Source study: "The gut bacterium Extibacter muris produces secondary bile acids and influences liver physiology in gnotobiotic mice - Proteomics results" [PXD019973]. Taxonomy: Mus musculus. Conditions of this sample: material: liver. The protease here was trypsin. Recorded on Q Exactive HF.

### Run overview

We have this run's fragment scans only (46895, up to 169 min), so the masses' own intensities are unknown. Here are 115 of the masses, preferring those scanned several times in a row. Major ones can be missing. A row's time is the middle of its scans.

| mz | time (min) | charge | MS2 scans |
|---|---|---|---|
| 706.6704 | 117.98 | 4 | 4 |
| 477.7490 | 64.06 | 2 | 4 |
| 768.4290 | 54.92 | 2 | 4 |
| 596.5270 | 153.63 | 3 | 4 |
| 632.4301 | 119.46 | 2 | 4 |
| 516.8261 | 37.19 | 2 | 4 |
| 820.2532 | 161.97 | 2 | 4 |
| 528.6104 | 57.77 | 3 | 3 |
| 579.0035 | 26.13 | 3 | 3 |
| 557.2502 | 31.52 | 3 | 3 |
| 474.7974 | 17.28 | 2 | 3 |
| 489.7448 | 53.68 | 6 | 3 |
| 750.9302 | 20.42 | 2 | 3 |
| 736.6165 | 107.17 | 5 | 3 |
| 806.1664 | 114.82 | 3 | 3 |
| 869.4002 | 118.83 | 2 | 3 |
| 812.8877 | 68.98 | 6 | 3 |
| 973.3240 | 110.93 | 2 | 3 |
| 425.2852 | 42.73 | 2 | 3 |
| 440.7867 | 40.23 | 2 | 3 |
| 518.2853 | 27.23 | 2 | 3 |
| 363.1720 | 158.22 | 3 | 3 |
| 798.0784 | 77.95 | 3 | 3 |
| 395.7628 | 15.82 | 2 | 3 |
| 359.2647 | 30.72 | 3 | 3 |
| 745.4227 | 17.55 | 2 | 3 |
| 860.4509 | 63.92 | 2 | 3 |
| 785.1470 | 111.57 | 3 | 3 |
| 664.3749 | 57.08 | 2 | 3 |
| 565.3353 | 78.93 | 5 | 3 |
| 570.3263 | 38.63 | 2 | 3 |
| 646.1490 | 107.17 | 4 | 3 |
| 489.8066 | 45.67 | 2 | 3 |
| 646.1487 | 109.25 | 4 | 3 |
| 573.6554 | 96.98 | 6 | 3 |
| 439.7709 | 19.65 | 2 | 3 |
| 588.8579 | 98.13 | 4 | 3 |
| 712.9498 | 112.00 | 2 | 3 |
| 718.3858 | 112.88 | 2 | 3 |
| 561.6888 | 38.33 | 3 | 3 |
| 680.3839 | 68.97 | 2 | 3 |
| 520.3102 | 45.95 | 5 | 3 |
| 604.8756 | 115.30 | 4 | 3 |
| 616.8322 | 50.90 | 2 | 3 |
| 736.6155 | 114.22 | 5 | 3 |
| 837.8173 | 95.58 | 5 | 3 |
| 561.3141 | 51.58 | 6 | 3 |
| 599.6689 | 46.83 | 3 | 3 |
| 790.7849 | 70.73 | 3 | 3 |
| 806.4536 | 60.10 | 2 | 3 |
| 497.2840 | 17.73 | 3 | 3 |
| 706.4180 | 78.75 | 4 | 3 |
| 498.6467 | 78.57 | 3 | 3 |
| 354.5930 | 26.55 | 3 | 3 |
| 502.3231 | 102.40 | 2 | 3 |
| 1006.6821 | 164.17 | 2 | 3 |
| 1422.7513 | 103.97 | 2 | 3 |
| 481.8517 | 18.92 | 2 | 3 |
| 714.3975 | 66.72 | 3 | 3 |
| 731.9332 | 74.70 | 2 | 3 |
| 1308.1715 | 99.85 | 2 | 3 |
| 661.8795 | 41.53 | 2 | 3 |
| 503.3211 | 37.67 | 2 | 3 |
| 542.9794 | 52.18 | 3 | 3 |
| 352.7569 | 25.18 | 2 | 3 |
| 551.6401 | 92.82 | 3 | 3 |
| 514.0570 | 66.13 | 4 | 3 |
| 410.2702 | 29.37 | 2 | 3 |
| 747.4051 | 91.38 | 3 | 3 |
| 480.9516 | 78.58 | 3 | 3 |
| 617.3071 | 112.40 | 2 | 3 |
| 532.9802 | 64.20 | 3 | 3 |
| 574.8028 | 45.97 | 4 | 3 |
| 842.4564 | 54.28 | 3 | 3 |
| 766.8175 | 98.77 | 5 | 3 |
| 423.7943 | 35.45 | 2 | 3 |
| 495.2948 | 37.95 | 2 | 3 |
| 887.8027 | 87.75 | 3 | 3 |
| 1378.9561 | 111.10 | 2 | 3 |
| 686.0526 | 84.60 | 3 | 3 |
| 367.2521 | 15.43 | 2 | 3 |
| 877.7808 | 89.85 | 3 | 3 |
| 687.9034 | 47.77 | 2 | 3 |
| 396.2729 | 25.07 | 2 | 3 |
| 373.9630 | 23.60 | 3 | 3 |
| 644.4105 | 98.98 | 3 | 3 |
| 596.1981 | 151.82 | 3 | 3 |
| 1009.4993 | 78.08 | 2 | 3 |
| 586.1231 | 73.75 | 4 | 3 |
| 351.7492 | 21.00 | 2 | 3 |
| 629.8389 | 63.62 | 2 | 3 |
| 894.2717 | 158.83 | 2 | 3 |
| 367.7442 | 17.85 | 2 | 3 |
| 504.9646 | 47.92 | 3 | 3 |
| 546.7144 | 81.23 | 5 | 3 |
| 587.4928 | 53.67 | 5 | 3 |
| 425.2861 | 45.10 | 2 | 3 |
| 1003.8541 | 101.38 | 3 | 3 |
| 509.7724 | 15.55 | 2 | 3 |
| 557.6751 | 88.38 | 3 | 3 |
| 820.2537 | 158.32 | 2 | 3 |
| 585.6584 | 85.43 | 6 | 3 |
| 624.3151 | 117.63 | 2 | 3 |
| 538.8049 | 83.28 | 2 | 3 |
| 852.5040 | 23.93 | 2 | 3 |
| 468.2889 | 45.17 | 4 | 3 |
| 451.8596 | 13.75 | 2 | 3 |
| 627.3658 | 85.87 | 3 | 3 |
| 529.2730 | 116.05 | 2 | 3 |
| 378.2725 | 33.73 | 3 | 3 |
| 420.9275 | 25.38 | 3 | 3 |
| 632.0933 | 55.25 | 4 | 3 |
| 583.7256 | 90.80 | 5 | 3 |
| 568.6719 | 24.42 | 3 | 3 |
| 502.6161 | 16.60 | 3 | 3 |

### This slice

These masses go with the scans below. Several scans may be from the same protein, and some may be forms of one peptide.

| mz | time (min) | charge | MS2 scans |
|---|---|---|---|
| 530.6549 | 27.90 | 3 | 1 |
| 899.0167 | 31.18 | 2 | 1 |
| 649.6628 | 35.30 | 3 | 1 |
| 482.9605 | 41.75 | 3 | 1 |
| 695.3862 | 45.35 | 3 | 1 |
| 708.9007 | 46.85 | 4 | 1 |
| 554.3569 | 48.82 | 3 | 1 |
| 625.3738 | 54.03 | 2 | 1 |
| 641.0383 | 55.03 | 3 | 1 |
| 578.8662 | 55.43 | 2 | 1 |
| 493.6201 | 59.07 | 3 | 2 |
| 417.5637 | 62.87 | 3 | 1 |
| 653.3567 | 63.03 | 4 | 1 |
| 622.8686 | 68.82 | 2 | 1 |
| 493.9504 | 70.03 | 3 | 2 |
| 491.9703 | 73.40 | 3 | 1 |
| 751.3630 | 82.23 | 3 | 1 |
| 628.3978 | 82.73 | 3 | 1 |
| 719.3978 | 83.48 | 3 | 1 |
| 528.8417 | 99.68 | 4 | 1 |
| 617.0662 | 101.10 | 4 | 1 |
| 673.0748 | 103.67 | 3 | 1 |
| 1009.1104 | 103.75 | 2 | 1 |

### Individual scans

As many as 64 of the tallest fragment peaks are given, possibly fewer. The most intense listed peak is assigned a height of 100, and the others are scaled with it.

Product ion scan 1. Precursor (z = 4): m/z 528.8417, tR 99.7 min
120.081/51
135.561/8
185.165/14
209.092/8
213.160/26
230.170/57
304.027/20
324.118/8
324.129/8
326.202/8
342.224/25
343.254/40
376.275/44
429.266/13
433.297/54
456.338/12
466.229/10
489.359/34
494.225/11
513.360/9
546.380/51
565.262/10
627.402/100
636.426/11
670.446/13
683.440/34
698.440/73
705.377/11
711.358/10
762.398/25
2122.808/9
Best hit: (tmt)-LLGNAIVIVLGHHLGK(tmt)
Confidence: firm
Protein: Hemoglobin subunit beta-2 (Hbb-b2, P02089) (or a close relative)
Fragment assignments: 185.165 IV-CO internal, 213.160 IV internal, 230.170 whole tag, 342.224 y4++, 343.254 b1, 376.275 y1, 433.297 y2, 456.338 b2, 513.360 b3, 546.380 y3, 627.402 b4, 670.446 a5, 683.440 y4, 698.440 b5

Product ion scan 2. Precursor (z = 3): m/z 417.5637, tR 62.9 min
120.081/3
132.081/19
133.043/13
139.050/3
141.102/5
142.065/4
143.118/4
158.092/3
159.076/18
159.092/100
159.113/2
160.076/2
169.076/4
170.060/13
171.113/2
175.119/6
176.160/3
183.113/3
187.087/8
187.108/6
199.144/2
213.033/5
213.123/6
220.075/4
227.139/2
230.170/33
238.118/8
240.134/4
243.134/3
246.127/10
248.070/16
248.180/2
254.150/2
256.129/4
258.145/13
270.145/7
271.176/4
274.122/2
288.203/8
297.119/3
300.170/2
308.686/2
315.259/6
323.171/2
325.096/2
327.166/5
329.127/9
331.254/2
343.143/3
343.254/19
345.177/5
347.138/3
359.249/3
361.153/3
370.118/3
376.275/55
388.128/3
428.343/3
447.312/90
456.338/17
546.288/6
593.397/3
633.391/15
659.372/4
Best hit: SAVSC(cam)LWAK(tmt)
Confidence: firm
Protein: Hemoglobin subunit beta-2 (Hbb-b2, P02089) (or a close relative)
Fragment assignments: 133.043 C(cam) immonium, 143.118 AV-CO internal, 159.076 b2, 159.092 W immonium, 159.113 VS-CO internal, 171.113 AV internal, 187.108 VS internal, 220.075 SC(cam)-CO internal, 230.170 whole tag, 240.134 b3-H2O, 246.127 C(cam)L-CO internal, 248.070 SC(cam) internal, 258.145 b3, 274.122 C(cam)L internal, 300.170 LW internal, 308.686 y3-NH3++, 327.166 b4-H2O, 329.127 VSC(cam)-H2O internal, 343.143 SC(cam)L-H2O internal, 345.177 b4, 347.138 VSC(cam) internal, 359.249 y1-NH3, 361.153 SC(cam)L internal, 376.275 y1, 447.312 y2, 633.391 y3

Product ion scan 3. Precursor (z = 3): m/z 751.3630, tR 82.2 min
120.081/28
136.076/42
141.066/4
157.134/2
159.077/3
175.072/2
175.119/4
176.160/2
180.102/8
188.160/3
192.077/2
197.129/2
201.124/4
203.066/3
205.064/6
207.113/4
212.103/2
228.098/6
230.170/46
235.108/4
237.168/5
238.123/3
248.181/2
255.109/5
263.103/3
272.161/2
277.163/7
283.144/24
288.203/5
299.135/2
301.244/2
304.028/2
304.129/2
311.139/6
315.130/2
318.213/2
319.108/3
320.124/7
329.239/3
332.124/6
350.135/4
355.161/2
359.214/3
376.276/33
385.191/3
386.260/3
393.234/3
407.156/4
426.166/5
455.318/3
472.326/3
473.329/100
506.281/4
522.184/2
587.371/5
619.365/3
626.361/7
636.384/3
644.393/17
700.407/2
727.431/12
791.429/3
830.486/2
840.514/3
Best hit: YFDSFGDLSSASAIM(ox)GNPK(tmt)
Confidence: good
Protein: Hemoglobin subunit beta-2 (Hbb-b2, P02089) (or a close relative)
Fragment assignments: 120.081 F immonium, 136.076 Y immonium, 141.066 SA-H2O internal, 159.077 SA internal, 175.072 SS internal, 201.124 LS internal, 203.066 DS internal, 205.064 M(ox)G internal, 207.113 SF-CO internal, 212.103 NP internal, 230.170 whole tag, 235.108 SF internal, 237.168 y2++, 263.103 FD internal, 272.161 SAI internal, 283.144 a2, 311.139 b2, 319.108 M(ox)GN internal, 320.124 FGD internal, 332.124 FDS-H2O internal, 350.135 FDS internal, 376.276 y1, 407.156 DSFG internal, 426.166 b3, 455.318 y2-H2O, 473.329 y2, 587.371 y3, 644.393 y4, 727.431 y5-CH4SO, 791.429 y5, 840.514 y6-CH4SO

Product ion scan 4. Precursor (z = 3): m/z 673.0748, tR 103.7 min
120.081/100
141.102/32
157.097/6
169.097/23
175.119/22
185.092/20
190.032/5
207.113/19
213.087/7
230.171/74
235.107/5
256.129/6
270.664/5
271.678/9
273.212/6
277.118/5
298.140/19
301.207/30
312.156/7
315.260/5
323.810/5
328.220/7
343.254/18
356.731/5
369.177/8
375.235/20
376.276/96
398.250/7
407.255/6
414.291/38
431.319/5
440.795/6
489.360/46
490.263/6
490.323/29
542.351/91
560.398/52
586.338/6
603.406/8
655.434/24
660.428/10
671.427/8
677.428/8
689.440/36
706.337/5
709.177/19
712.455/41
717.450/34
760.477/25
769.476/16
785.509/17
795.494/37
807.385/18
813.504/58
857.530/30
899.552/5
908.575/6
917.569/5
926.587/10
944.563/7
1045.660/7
Best hit: (tmt)-ALQLGTLFSPAEALK(tmt)
Confidence: firm
Protein: Enoyl-CoA delta isomerase 1, mitochondrial (Eci1, P42125)
Fragment assignments: 120.081 F immonium, 141.102 PA-CO internal, 157.097 SP-CO internal, 169.097 PA internal, 185.092 SP internal, 207.113 FS-CO internal, 230.171 whole tag, 235.107 FS internal, 256.129 SPA internal, 273.212 a1, 298.140 PAE internal, 301.207 b1, 369.177 PAEA internal, 376.276 y1, 414.291 b2, 489.360 y2, 542.351 b3, 560.398 y3, 655.434 b4, 671.427 y4-H2O, 689.440 y4, 712.455 b5, 760.477 y5, 785.509 a6, 795.494 b6-H2O, 813.504 b6, 857.530 y6, 908.575 b7-H2O, 926.587 b7, 944.563 y7

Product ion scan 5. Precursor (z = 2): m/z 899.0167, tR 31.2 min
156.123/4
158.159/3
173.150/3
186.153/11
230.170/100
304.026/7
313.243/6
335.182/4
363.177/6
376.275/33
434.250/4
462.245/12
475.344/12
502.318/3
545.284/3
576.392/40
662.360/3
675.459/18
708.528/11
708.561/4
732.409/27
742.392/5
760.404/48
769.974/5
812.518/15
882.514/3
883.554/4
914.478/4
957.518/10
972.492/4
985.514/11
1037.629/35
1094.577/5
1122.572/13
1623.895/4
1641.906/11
Best hit: EESGK(tmt)PGAHVTVK(tmt)
Confidence: firm
Protein: Heterogeneous nuclear ribonucleoproteins A2/B1 (Hnrnpa2b1, O88569)
Fragment assignments: 230.170 whole tag, 363.177 PGAH internal, 376.275 y1, 462.245 PGAHV internal, 475.344 y2, 502.318 SGK(tmt) internal, 576.392 y3, 675.459 y4, 732.409 a5, 742.392 b5-H2O, 760.404 b5, 769.974 y11++, 812.518 y5, 883.554 y6, 914.478 b7, 957.518 a8, 985.514 b8, 1037.629 y8, 1094.577 a9, 1122.572 b9

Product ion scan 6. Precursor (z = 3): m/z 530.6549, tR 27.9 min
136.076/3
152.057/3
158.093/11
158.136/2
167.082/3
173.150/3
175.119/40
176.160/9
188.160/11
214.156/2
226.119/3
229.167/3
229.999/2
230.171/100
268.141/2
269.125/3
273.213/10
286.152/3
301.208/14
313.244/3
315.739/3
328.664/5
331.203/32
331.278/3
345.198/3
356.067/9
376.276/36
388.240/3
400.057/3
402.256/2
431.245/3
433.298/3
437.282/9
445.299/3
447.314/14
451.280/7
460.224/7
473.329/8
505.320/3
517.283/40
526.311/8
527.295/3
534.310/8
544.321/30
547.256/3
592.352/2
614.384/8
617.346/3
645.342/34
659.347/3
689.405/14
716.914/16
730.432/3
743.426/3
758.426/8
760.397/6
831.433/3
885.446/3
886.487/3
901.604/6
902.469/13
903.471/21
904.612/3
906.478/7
Best hit: (tmt)-AK(tmt)NEPSEK(tmt)
Confidence: good
Protein: Scaffold attachment factor B2 (Safb2, Q80YR5)
Fragment assignments: 230.171 whole tag, 273.213 a1, 301.208 b1, 376.276 y1, 451.280 b4++, 505.320 y2, 592.352 y3, 689.405 y4

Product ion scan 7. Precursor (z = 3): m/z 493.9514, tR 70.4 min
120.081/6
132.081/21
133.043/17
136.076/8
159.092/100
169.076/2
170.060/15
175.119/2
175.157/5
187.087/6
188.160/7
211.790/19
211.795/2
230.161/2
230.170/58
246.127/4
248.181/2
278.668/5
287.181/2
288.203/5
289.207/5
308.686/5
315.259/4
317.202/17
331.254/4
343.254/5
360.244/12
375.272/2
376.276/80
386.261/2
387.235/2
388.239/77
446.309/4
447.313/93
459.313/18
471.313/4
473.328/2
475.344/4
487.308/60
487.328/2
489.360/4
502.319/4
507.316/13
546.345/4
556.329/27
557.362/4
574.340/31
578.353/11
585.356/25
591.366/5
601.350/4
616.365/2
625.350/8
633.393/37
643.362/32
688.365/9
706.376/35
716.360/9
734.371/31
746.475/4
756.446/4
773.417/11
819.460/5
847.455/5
Against scan 2, this peptide measures about 229.16 Da heavier. The peaks in common include scan 2's y1, y2 and y3. Moved by the same mass: that scan's b2 to 388.239, b3 to 487.308, b4 to 574.340.
Best hit: (tmt)-SAVSC(cam)LWAK(tmt)
Confidence: firm
Protein: Hemoglobin subunit beta-2 (Hbb-b2, P02089) (or a close relative)
Fragment assignments: 133.043 C(cam) immonium, 159.092 W immonium, 230.170 whole tag, 289.207 a1, 308.686 y3-NH3++, 317.202 b1, 360.244 a2, 376.276 y1, 388.239 b2, 447.313 y2, 459.313 a3, 487.308 b3, 546.345 a4, 556.329 b4-H2O, 574.340 b4, 616.365 y3-NH3, 633.393 y3, 706.376 a5, 716.360 b5-H2O, 734.371 b5, 746.475 y4, 819.460 a6, 847.455 b6

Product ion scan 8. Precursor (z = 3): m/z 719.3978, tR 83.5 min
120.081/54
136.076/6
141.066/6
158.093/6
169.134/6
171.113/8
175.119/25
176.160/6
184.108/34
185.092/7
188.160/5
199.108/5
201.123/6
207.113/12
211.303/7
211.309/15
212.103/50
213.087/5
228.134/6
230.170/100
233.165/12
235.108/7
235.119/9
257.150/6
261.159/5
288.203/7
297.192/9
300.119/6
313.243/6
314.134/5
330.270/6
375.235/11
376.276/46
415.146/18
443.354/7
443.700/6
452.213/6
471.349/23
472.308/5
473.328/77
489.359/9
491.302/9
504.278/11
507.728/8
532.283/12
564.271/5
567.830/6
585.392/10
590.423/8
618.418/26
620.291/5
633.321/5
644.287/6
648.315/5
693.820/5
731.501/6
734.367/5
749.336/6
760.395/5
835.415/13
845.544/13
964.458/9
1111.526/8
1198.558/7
Best hit: K(tmt)LFIGGLSFETTEESLR
Confidence: fair
Next best: (tmt)-KLFIGGLSFETTEESLR, speculative
Protein: Heterogeneous nuclear ribonucleoproteins A2/B1 (Hnrnpa2b1, O88569)
Fragment assignments (first sequence): 120.081 F immonium, 158.093 y1-NH3, 175.119 y1, 228.134 IGG internal, 230.170 whole tag, 288.203 y2, 330.270 a1, 375.235 y3, 443.354 a2, 471.349 b2, 504.278 y4, 590.423 a3, 618.418 b3, 633.321 y5, 731.501 b4, 734.367 y6, 835.415 y7, 845.544 b6, 964.458 y8, 1111.526 y9, 1198.558 y10

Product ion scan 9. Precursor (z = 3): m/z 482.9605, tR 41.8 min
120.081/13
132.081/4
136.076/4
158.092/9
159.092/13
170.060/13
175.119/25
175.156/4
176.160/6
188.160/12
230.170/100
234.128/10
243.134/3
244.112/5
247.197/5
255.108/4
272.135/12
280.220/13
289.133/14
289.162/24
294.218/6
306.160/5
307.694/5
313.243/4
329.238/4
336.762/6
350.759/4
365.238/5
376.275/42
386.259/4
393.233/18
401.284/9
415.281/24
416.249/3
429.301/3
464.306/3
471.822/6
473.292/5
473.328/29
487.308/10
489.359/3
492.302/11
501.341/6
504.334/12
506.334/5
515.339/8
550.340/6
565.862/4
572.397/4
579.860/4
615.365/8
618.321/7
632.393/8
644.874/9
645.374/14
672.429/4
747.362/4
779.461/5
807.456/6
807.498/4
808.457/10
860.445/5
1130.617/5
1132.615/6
Best hit: (tmt)-K(tmt)LELSENR
Confidence: firm
Protein: Acidic leucine-rich nuclear phosphoprotein 32 family member A (Anp32a, O35381) (or a close relative)
Fragment assignments: 158.092 y1-NH3, 175.119 y1, 230.170 whole tag, 272.135 y2-NH3, 289.162 y2, 294.218 b1++, 350.759 b2++, 415.281 b3++, 471.822 b4++, 506.334 b5-H2O++, 515.339 b5++, 579.860 b6++, 618.321 y5, 747.362 y6, 860.445 y7

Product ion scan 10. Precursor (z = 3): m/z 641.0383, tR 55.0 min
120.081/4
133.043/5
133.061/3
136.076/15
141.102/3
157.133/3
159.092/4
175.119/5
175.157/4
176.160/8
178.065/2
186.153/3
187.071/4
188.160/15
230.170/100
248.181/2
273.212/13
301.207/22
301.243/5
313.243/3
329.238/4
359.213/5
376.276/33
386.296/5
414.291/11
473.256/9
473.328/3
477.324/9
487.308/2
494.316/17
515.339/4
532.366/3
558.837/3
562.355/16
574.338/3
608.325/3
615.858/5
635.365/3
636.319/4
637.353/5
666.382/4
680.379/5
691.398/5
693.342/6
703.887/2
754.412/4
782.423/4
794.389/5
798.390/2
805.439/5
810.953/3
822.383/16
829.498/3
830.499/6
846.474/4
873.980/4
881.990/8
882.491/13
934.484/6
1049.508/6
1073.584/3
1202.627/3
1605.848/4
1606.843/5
Best hit: (tmt)-AITK(tmt)DENEWK(tmt)
Confidence: firm
Protein: Protein CDV3 (Cdv3, Q4VAA2)
Fragment assignments: 159.092 W immonium, 230.170 whole tag, 273.212 a1, 301.207 b1, 376.276 y1, 386.296 a2, 414.291 b2, 494.316 b5++, 515.339 b3, 558.837 b6++, 562.355 y2, 574.338 TK(tmt)D internal, 615.858 b7++, 635.365 precursor-NH3+++, 680.379 b8++, 691.398 y3, 703.887 y7++, 754.412 y8++, 805.439 y4, 810.953 y9++, 934.484 y5, 1049.508 y6
Probable second peptide in the scan: (tmt)-ENYGELADC(cam)C(cam)TK(tmt), 3+, precursor 639.97. Ions: 473.256 b2, 477.324 y2, 636.319 b3, 637.353 y3, 693.342 b4, 822.383 b5

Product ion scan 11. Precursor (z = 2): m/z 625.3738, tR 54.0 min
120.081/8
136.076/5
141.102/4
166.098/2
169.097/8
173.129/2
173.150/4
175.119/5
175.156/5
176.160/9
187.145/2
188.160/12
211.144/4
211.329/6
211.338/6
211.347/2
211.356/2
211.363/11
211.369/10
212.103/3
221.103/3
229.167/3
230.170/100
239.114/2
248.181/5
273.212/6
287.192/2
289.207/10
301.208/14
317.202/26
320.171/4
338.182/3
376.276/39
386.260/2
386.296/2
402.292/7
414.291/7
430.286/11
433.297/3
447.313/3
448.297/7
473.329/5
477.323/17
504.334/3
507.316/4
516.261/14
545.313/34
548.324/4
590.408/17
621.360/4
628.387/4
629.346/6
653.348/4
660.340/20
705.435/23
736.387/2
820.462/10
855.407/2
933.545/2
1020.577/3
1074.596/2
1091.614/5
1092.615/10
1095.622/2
Best hit: (tmt)-SLN(deam)DITK(tmt)
Confidence: firm
Protein: ATP synthase peripheral stalk subunit OSCP, mitochondrial (Atp5po, Q9DB20)
Fragment assignments: 230.170 whole tag, 289.207 a1, 317.202 b1, 376.276 y1, 402.292 a2, 430.286 b2, 477.323 y2, 545.313 b3, 590.408 y3, 660.340 b4, 705.435 y4, 820.462 y5, 933.545 y6

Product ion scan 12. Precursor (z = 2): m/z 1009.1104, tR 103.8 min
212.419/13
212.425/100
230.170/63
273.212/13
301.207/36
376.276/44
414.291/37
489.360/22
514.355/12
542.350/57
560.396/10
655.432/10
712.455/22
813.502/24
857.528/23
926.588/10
The same neutral mass as scan 4, in a different charge state and at about the same time. The peaks in common include scan 4's b4, b5, b6, b7, y1, y2, y3 and y6.
Best hit: (tmt)-ALQLGTLFSPAEALK(tmt)
Confidence: firm
Protein: Enoyl-CoA delta isomerase 1, mitochondrial (Eci1, P42125)
Fragment assignments: 230.170 whole tag, 273.212 a1, 301.207 b1, 376.276 y1, 414.291 b2, 489.360 y2, 514.355 a3, 542.350 b3, 560.396 y3, 655.432 b4, 712.455 b5, 813.502 b6, 857.528 y6, 926.588 b7

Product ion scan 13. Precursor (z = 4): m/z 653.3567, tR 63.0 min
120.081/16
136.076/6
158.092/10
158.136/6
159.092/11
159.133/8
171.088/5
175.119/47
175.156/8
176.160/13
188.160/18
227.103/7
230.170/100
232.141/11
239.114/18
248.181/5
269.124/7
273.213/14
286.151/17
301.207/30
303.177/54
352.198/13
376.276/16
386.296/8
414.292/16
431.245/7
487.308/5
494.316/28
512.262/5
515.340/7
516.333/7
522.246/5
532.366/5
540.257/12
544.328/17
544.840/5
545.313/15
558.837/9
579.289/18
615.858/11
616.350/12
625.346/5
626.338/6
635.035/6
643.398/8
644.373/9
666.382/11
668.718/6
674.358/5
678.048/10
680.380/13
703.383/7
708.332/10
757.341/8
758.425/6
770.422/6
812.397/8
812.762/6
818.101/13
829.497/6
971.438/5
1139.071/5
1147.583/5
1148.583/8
Against scan 10, the neutral mass is about 689.30 Da heavier. The peaks in common include that scan's b1, b2, b3, b5++, b6++, b7++ and b8++.
Best hit: (tmt)-AITK(tmt)DENEWK(tmt)EFEQR
Confidence: firm
Protein: Protein CDV3 (Cdv3, Q4VAA2)
Fragment assignments: 120.081 F immonium, 158.092 y1-NH3, 159.092 W immonium, 175.119 y1, 230.170 whole tag, 273.213 a1, 286.151 y2-NH3, 301.207 b1, 303.177 y2, 386.296 a2, 414.292 b2, 487.308 K(tmt)E internal, 494.316 b5++, 515.340 b3, 558.837 b6++, 579.289 y4, 615.858 b7++, 626.338 y7++, 635.035 b10+++, 678.048 b11+++, 680.380 b8++, 703.383 TK(tmt)DE internal, 708.332 y5, 812.397 y10++

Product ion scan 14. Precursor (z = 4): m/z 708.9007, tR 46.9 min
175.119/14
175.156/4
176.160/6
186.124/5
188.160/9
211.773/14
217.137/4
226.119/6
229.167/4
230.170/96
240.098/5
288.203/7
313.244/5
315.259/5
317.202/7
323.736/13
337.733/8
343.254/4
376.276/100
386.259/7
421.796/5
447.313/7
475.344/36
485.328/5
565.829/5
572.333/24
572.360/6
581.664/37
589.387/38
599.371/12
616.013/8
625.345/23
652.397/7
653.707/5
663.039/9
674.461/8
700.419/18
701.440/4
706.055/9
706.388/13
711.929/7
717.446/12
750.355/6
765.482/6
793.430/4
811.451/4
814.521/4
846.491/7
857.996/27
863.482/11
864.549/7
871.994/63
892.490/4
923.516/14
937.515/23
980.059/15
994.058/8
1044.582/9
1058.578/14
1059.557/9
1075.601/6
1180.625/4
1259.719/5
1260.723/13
Best hit: (tmt)-SK(tmt)PVTSRPQSSEMLEQNVK(tmt)
Confidence: firm
Protein: NADH:ubiquinone oxidoreductase core subunit V3 (Ndufv3, Q3U422)
Fragment assignments: 226.119 PQ internal, 230.170 whole tag, 317.202 b1, 337.733 b2++, 376.276 y1, 386.259 b3++, 475.344 y2, 572.360 y3-NH3, 581.664 b12+++, 589.387 y3, 599.371 b7-NH3++, 625.345 b13+++, 663.039 b14+++, 674.461 b2, 700.419 y4-NH3, 706.055 b15+++, 706.388 b15+++ iso1, 711.929 b9-NH3++, 717.446 y4, 846.491 y5, 863.482 b12-NH3++, 871.994 b12++, 937.515 b13++, 994.058 b14++, 1058.578 b15++
Probable second peptide in the scan: (tmt)-ITAHLVHELR, 2+, precursor 709.43. Ions: 175.119 y1, 288.203 y2, 652.397 b4, 765.482 b5, 864.549 b6, 1075.601 y9

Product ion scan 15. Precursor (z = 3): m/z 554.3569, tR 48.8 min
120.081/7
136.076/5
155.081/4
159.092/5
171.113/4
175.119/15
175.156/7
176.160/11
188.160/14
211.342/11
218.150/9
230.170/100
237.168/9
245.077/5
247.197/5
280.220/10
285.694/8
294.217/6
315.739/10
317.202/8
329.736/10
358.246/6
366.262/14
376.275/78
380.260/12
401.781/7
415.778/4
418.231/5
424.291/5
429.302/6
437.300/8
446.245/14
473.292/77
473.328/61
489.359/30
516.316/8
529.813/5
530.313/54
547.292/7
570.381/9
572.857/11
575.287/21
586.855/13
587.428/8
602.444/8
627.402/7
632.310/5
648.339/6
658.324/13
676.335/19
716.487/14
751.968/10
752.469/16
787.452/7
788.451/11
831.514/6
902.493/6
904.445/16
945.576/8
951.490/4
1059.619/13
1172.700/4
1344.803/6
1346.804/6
Best hit: (tmt)-K(tmt)ATADNLIK(tmt)
Confidence: firm
Protein: Enoyl-CoA delta isomerase 1, mitochondrial (Eci1, P42125)
Fragment assignments: 230.170 whole tag, 294.217 b1++, 329.736 b2++, 376.275 y1, 380.260 b3++, 415.778 b4++, 473.292 b5++, 489.359 y2, 530.313 b6++, 586.855 b7++, 587.428 b1, 602.444 y3, 716.487 y4, 831.514 y5, 945.576 b5, 1059.619 b6, 1172.700 b7

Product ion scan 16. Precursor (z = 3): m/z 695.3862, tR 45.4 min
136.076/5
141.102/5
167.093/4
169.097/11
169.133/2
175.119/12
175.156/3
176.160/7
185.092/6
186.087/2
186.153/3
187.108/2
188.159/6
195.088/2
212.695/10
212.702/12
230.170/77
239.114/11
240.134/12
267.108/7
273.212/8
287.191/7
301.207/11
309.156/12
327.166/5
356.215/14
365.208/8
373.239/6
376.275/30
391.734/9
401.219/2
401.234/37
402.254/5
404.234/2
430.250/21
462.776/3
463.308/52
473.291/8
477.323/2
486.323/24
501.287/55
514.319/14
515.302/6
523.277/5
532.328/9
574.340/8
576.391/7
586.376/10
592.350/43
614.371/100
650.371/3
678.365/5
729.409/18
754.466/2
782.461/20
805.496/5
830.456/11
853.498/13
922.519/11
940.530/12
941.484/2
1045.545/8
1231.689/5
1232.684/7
Best hit: (tmt)-AEALPAASVSQTHESK(tmt)
Confidence: firm
Protein: WASH complex subunit 2 (Washc2, Q6PGL7)
Fragment assignments: 141.102 PA-CO internal, 169.097 PA internal, 187.108 SV internal, 230.170 whole tag, 239.114 TH internal, 240.134 PAA internal, 267.108 HE internal, 273.212 a1, 301.207 b1, 327.166 PAAS internal, 365.208 y4++, 376.275 y1, 402.254 a2, 430.250 b2, 463.308 y2, 473.291 a3, 501.287 b3, 523.277 y7++, 574.340 y3-H2O, 586.376 a4, 592.350 y3, 614.371 b4, 678.365 y11-H2O++, 729.409 y4, 754.466 a6, 782.461 b6, 830.456 y5, 853.498 b7, 922.519 b8-H2O, 940.530 b8, 941.484 y6-NH3, 1045.545 y7

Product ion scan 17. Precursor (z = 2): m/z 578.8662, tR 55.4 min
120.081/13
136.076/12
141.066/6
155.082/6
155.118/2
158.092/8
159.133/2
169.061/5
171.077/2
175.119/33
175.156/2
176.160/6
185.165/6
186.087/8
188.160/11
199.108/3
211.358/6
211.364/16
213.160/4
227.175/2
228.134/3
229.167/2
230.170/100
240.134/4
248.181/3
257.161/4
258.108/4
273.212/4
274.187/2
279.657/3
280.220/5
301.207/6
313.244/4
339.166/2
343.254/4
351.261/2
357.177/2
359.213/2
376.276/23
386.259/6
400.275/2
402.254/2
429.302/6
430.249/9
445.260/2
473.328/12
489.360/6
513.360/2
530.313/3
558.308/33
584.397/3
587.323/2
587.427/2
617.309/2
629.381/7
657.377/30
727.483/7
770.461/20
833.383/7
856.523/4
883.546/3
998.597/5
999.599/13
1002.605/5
Best hit: (tmt)-AEQVILVR
Confidence: firm
Protein: Nectin-2 (Nectin2, P32507)
Fragment assignments: 158.092 y1-NH3, 175.119 y1, 230.170 whole tag, 257.161 y2-NH3, 273.212 a1, 274.187 y2, 301.207 b1, 339.166 EQV-H2O internal, 357.177 EQV internal, 402.254 a2, 430.249 b2, 530.313 a3, 558.308 b3, 629.381 a4, 657.377 b4, 727.483 y6, 770.461 b5, 856.523 y7, 883.546 b6

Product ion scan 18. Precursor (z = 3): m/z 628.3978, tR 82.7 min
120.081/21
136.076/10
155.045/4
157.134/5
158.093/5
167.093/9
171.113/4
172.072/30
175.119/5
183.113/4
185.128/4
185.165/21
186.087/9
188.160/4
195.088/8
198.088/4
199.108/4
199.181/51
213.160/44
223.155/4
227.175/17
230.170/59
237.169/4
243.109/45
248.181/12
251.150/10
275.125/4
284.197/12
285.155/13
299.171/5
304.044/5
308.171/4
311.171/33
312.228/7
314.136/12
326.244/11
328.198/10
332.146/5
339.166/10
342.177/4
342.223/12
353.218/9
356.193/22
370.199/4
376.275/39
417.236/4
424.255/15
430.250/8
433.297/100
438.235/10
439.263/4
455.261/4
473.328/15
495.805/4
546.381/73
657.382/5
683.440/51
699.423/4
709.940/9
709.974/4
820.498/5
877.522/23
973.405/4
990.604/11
Compared with scan 1, the neutral mass is about 229.17 Da lighter. The peaks in common include scan 1's y1, y2, y3, y4 and y4++. Moved by the same mass: that scan's b2 to 227.175, b3 to 284.197.
Best hit: LLGNAIVIVLGHHLGK(tmt)
Confidence: firm
Protein: Hemoglobin subunit beta-2 (Hbb-b2, P02089) (or a close relative)
Fragment assignments: 157.134 AI-CO internal, 158.093 NA-CO internal, 167.093 GH-CO internal, 171.113 LG internal, 172.072 GN internal, 185.128 AI internal, 185.165 IV-CO internal, 186.087 NA internal, 195.088 GH internal, 199.181 a2, 213.160 IV internal, 223.155 HL-CO internal, 227.175 b2, 230.170 whole tag, 243.109 GNA internal, 251.150 HL internal, 275.125 HH internal, 284.197 b3, 285.155 LGN internal, 299.171 NAI internal, 308.171 LGH internal, 312.228 VIV internal, 326.244 IVI internal, 332.146 GHH internal, 342.223 y4++, 356.193 LGNA internal, 376.275 y1, 433.297 y2, 439.263 y6++, 495.805 y7++, 546.381 y3, 683.440 y4, 820.498 y5, 877.522 y6, 990.604 y7

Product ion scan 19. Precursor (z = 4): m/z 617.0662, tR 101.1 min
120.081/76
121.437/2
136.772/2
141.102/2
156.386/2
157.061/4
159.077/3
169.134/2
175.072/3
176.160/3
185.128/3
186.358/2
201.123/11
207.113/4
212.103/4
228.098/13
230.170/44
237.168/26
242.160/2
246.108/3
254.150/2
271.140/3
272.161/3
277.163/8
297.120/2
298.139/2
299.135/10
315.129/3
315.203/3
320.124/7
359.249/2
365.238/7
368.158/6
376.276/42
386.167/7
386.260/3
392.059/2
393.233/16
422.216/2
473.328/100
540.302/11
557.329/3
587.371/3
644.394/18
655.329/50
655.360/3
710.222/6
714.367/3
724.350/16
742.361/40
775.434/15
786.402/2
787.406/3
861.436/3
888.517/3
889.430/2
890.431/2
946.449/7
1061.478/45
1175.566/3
Relative to scan 3, this peptide measures about 213.17 Da heavier. Recurring here: scan 3's y1, y2, y2++, y3 and y4.
Best hit: (tmt)-YFDSFGDLSSASAIMGNPK(tmt)
Confidence: firm
Protein: Hemoglobin subunit beta-2 (Hbb-b2, P02089) (or a close relative)
Fragment assignments: 120.081 F immonium, 157.061 SS-H2O internal, 159.077 SA internal, 175.072 SS internal, 185.128 AI internal, 201.123 LS internal, 212.103 NP internal, 228.098 SSA-H2O internal, 230.170 whole tag, 237.168 y2++, 246.108 SSA internal, 254.150 SAI-H2O internal, 272.161 SAI internal, 320.124 FGD internal, 359.249 y1-NH3, 365.238 a1, 376.276 y1, 393.233 b1, 473.328 y2, 540.302 b2, 587.371 y3, 644.394 y4, 655.329 b3, 714.367 a4, 724.350 b4-H2O, 742.361 b4, 775.434 y5, 861.436 a5, 888.517 y6, 889.430 b5, 890.431 b5 iso1, 946.449 b6, 1061.478 b7

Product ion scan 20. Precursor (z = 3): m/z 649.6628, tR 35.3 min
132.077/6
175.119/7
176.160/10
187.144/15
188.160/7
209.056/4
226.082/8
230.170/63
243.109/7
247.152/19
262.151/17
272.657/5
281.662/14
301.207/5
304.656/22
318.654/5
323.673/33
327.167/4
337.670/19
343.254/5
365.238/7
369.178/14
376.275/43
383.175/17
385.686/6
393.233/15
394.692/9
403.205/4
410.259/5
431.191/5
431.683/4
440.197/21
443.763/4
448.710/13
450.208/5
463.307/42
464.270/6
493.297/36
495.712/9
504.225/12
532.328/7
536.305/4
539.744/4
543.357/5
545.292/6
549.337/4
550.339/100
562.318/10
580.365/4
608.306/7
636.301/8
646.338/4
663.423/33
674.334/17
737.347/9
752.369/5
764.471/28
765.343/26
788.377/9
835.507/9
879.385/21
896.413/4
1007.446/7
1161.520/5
Best hit: no confident match

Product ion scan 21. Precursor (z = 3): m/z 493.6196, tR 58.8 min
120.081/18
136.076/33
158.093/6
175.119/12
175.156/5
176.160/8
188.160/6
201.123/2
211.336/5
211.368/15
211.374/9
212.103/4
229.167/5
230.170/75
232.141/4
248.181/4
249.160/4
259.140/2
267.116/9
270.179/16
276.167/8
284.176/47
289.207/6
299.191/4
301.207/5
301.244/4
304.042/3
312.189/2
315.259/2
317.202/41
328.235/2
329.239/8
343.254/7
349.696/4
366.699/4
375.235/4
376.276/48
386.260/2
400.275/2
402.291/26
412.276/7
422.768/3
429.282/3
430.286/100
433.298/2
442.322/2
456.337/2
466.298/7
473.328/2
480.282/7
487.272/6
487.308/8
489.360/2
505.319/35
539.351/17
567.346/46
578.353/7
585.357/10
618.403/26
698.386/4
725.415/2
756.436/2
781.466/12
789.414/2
Best hit: (tmt)-SLHMYLEK(tmt)
Confidence: firm
Protein: Enoyl-CoA delta isomerase 1, mitochondrial (Eci1, P42125)
Fragment assignments: 136.076 Y immonium, 230.170 whole tag, 284.176 b3++, 289.207 a1, 317.202 b1, 349.696 b4++, 376.276 y1, 402.291 a2, 412.276 b2-H2O, 430.286 b2, 487.308 y2-H2O, 505.319 y2, 539.351 a3, 567.346 b3, 618.403 y3, 698.386 b4, 781.466 y4

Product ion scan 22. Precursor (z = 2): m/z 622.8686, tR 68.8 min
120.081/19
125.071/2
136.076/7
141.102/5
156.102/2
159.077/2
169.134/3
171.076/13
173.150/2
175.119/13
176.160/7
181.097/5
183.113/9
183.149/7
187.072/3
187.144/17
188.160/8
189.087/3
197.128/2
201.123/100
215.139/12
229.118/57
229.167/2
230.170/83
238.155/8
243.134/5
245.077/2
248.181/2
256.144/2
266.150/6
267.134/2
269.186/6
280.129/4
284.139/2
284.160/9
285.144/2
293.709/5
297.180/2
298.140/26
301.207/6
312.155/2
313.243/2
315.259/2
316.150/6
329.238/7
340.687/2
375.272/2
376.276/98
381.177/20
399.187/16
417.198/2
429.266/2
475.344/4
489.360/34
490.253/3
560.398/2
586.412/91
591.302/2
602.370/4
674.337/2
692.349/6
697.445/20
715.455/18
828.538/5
Best hit: DLSTIEPLK(tmt)
Confidence: good
Next best: DISTLEPLK(tmt), speculative
Protein: Acidic leucine-rich nuclear phosphoprotein 32 family member A (Anp32a, O35381) (or a close relative)
Fragment assignments (first sequence): 171.076 ST-H2O internal, 187.144 TI-CO internal, 189.087 ST internal, 197.128 TI-H2O internal, 201.123 a2, 215.139 TI internal, 229.118 b2, 230.170 whole tag, 243.134 IE internal, 298.140 b3-H2O, 316.150 b3, 376.276 y1, 399.187 b4-H2O, 417.198 b4, 489.360 y2, 586.412 y3, 697.445 y4-H2O, 715.455 y4, 828.538 y5

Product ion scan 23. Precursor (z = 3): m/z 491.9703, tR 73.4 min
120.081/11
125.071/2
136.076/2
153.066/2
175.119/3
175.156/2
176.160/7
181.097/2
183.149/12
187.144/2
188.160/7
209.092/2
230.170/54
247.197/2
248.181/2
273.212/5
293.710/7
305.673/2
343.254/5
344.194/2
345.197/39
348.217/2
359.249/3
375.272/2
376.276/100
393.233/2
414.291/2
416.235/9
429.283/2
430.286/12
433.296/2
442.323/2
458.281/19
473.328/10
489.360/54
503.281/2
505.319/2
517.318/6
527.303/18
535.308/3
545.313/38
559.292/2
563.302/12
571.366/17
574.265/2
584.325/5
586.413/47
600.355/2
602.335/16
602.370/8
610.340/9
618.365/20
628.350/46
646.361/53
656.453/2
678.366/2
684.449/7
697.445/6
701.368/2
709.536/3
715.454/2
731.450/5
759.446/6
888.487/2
Against scan 22, this peptide measures about 229.17 Da heavier. Recurring here: that scan's y1, y2, y3 and y4. Moved by the same mass: that scan's b2 to 458.281, b3 to 545.313, b4 to 646.361.
Best hit: (tmt)-DLSTIEPLK(tmt)
Confidence: good
Next best: (tmt)-DISTLEPLK(tmt), speculative
Protein: Acidic leucine-rich nuclear phosphoprotein 32 family member A (Anp32a, O35381) (or a close relative)
Fragment assignments (first sequence): 230.170 whole tag, 293.710 y3++, 345.197 b1, 359.249 y1-NH3, 376.276 y1, 430.286 a2, 458.281 b2, 489.360 y2, 517.318 a3, 527.303 b3-H2O, 545.313 b3, 586.413 y3, 618.365 a4, 628.350 b4-H2O, 646.361 b4, 697.445 y4-H2O, 715.454 y4, 731.450 a5, 759.446 b5, 888.487 b6

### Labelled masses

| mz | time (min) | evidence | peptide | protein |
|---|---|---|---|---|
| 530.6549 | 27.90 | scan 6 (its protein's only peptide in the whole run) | (tmt)-AK(tmt)NEPSEK(tmt) | Safb2 (rests on one peptide) |
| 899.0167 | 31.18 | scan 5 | EESGK(tmt)PGAHVTVK(tmt) | Hnrnpa2b1 |
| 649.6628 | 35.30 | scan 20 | no label | - |
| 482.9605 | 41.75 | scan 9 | (tmt)-K(tmt)LELSENR | Anp32a (or a close relative) |
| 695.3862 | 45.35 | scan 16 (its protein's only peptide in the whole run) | (tmt)-AEALPAASVSQTHESK(tmt) | Washc2 (rests on one peptide) |
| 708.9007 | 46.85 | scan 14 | (tmt)-SK(tmt)PVTSRPQSSEMLEQNVK(tmt) | Ndufv3 |
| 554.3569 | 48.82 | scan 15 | (tmt)-K(tmt)ATADNLIK(tmt) | Eci1 |
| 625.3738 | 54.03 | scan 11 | (tmt)-SLN(deam)DITK(tmt) | Atp5po |
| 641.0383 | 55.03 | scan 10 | (tmt)-AITK(tmt)DENEWK(tmt) | Cdv3 |
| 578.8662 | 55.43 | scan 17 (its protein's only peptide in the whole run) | (tmt)-AEQVILVR | Nectin2 (rests on one peptide) |
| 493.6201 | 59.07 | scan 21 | (tmt)-SLHMYLEK(tmt) | Eci1 |
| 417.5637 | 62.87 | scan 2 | SAVSC(cam)LWAK(tmt) | Hbb-b2 (or a close relative) |
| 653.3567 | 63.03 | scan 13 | (tmt)-AITK(tmt)DENEWK(tmt)EFEQR | Cdv3 |
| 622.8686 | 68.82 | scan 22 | DLSTIEPLK(tmt) | Anp32a (or a close relative) |
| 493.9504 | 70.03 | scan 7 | (tmt)-SAVSC(cam)LWAK(tmt) | Hbb-b2 (or a close relative) |
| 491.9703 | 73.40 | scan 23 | (tmt)-DLSTIEPLK(tmt) | Anp32a (or a close relative) |
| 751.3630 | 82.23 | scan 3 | YFDSFGDLSSASAIM(ox)GNPK(tmt) | Hbb-b2 (or a close relative) |
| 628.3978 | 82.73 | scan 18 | LLGNAIVIVLGHHLGK(tmt) | Hbb-b2 (or a close relative) |
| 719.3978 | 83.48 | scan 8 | K(tmt)LFIGGLSFETTEESLR (site uncertain) | Hnrnpa2b1 |
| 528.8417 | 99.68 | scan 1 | (tmt)-LLGNAIVIVLGHHLGK(tmt) | Hbb-b2 (or a close relative) |
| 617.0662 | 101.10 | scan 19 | (tmt)-YFDSFGDLSSASAIMGNPK(tmt) | Hbb-b2 (or a close relative) |
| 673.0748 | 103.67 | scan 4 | (tmt)-ALQLGTLFSPAEALK(tmt) | Eci1 |
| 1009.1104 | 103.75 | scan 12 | (tmt)-ALQLGTLFSPAEALK(tmt) | Eci1 |

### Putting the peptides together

- Scans 1, 2, 3, 7, 18 and 19: 3 peptides of Hemoglobin subunit beta-2 (Hbb-b2, P02089). These scans cover residues 10-18, 42-60 and 106-121 of its 147 residues.
- Scans 4, 12, 15 and 21: 3 peptides of Enoyl-CoA delta isomerase 1, mitochondrial (Eci1, P42125). These scans cover residues 192-206, 247-255 and 276-283 of its 289 residues.
- Scans 5 and 8: 2 peptides of Heterogeneous nuclear ribonucleoproteins A2/B1 (Hnrnpa2b1, O88569). These scans cover residues 22-38 and 100-112 of its 353 residues.
- Scans 9, 22 and 23: 2 peptides of Acidic leucine-rich nuclear phosphoprotein 32 family member A (Anp32a, O35381). These scans cover residues 68-75 and 102-110 of its 247 residues. Each could also come from a close relative.
- Scans 10 and 13: 2 peptides of Protein CDV3 (Cdv3, Q4VAA2). These scans cover residues 102-116 of its 281 residues.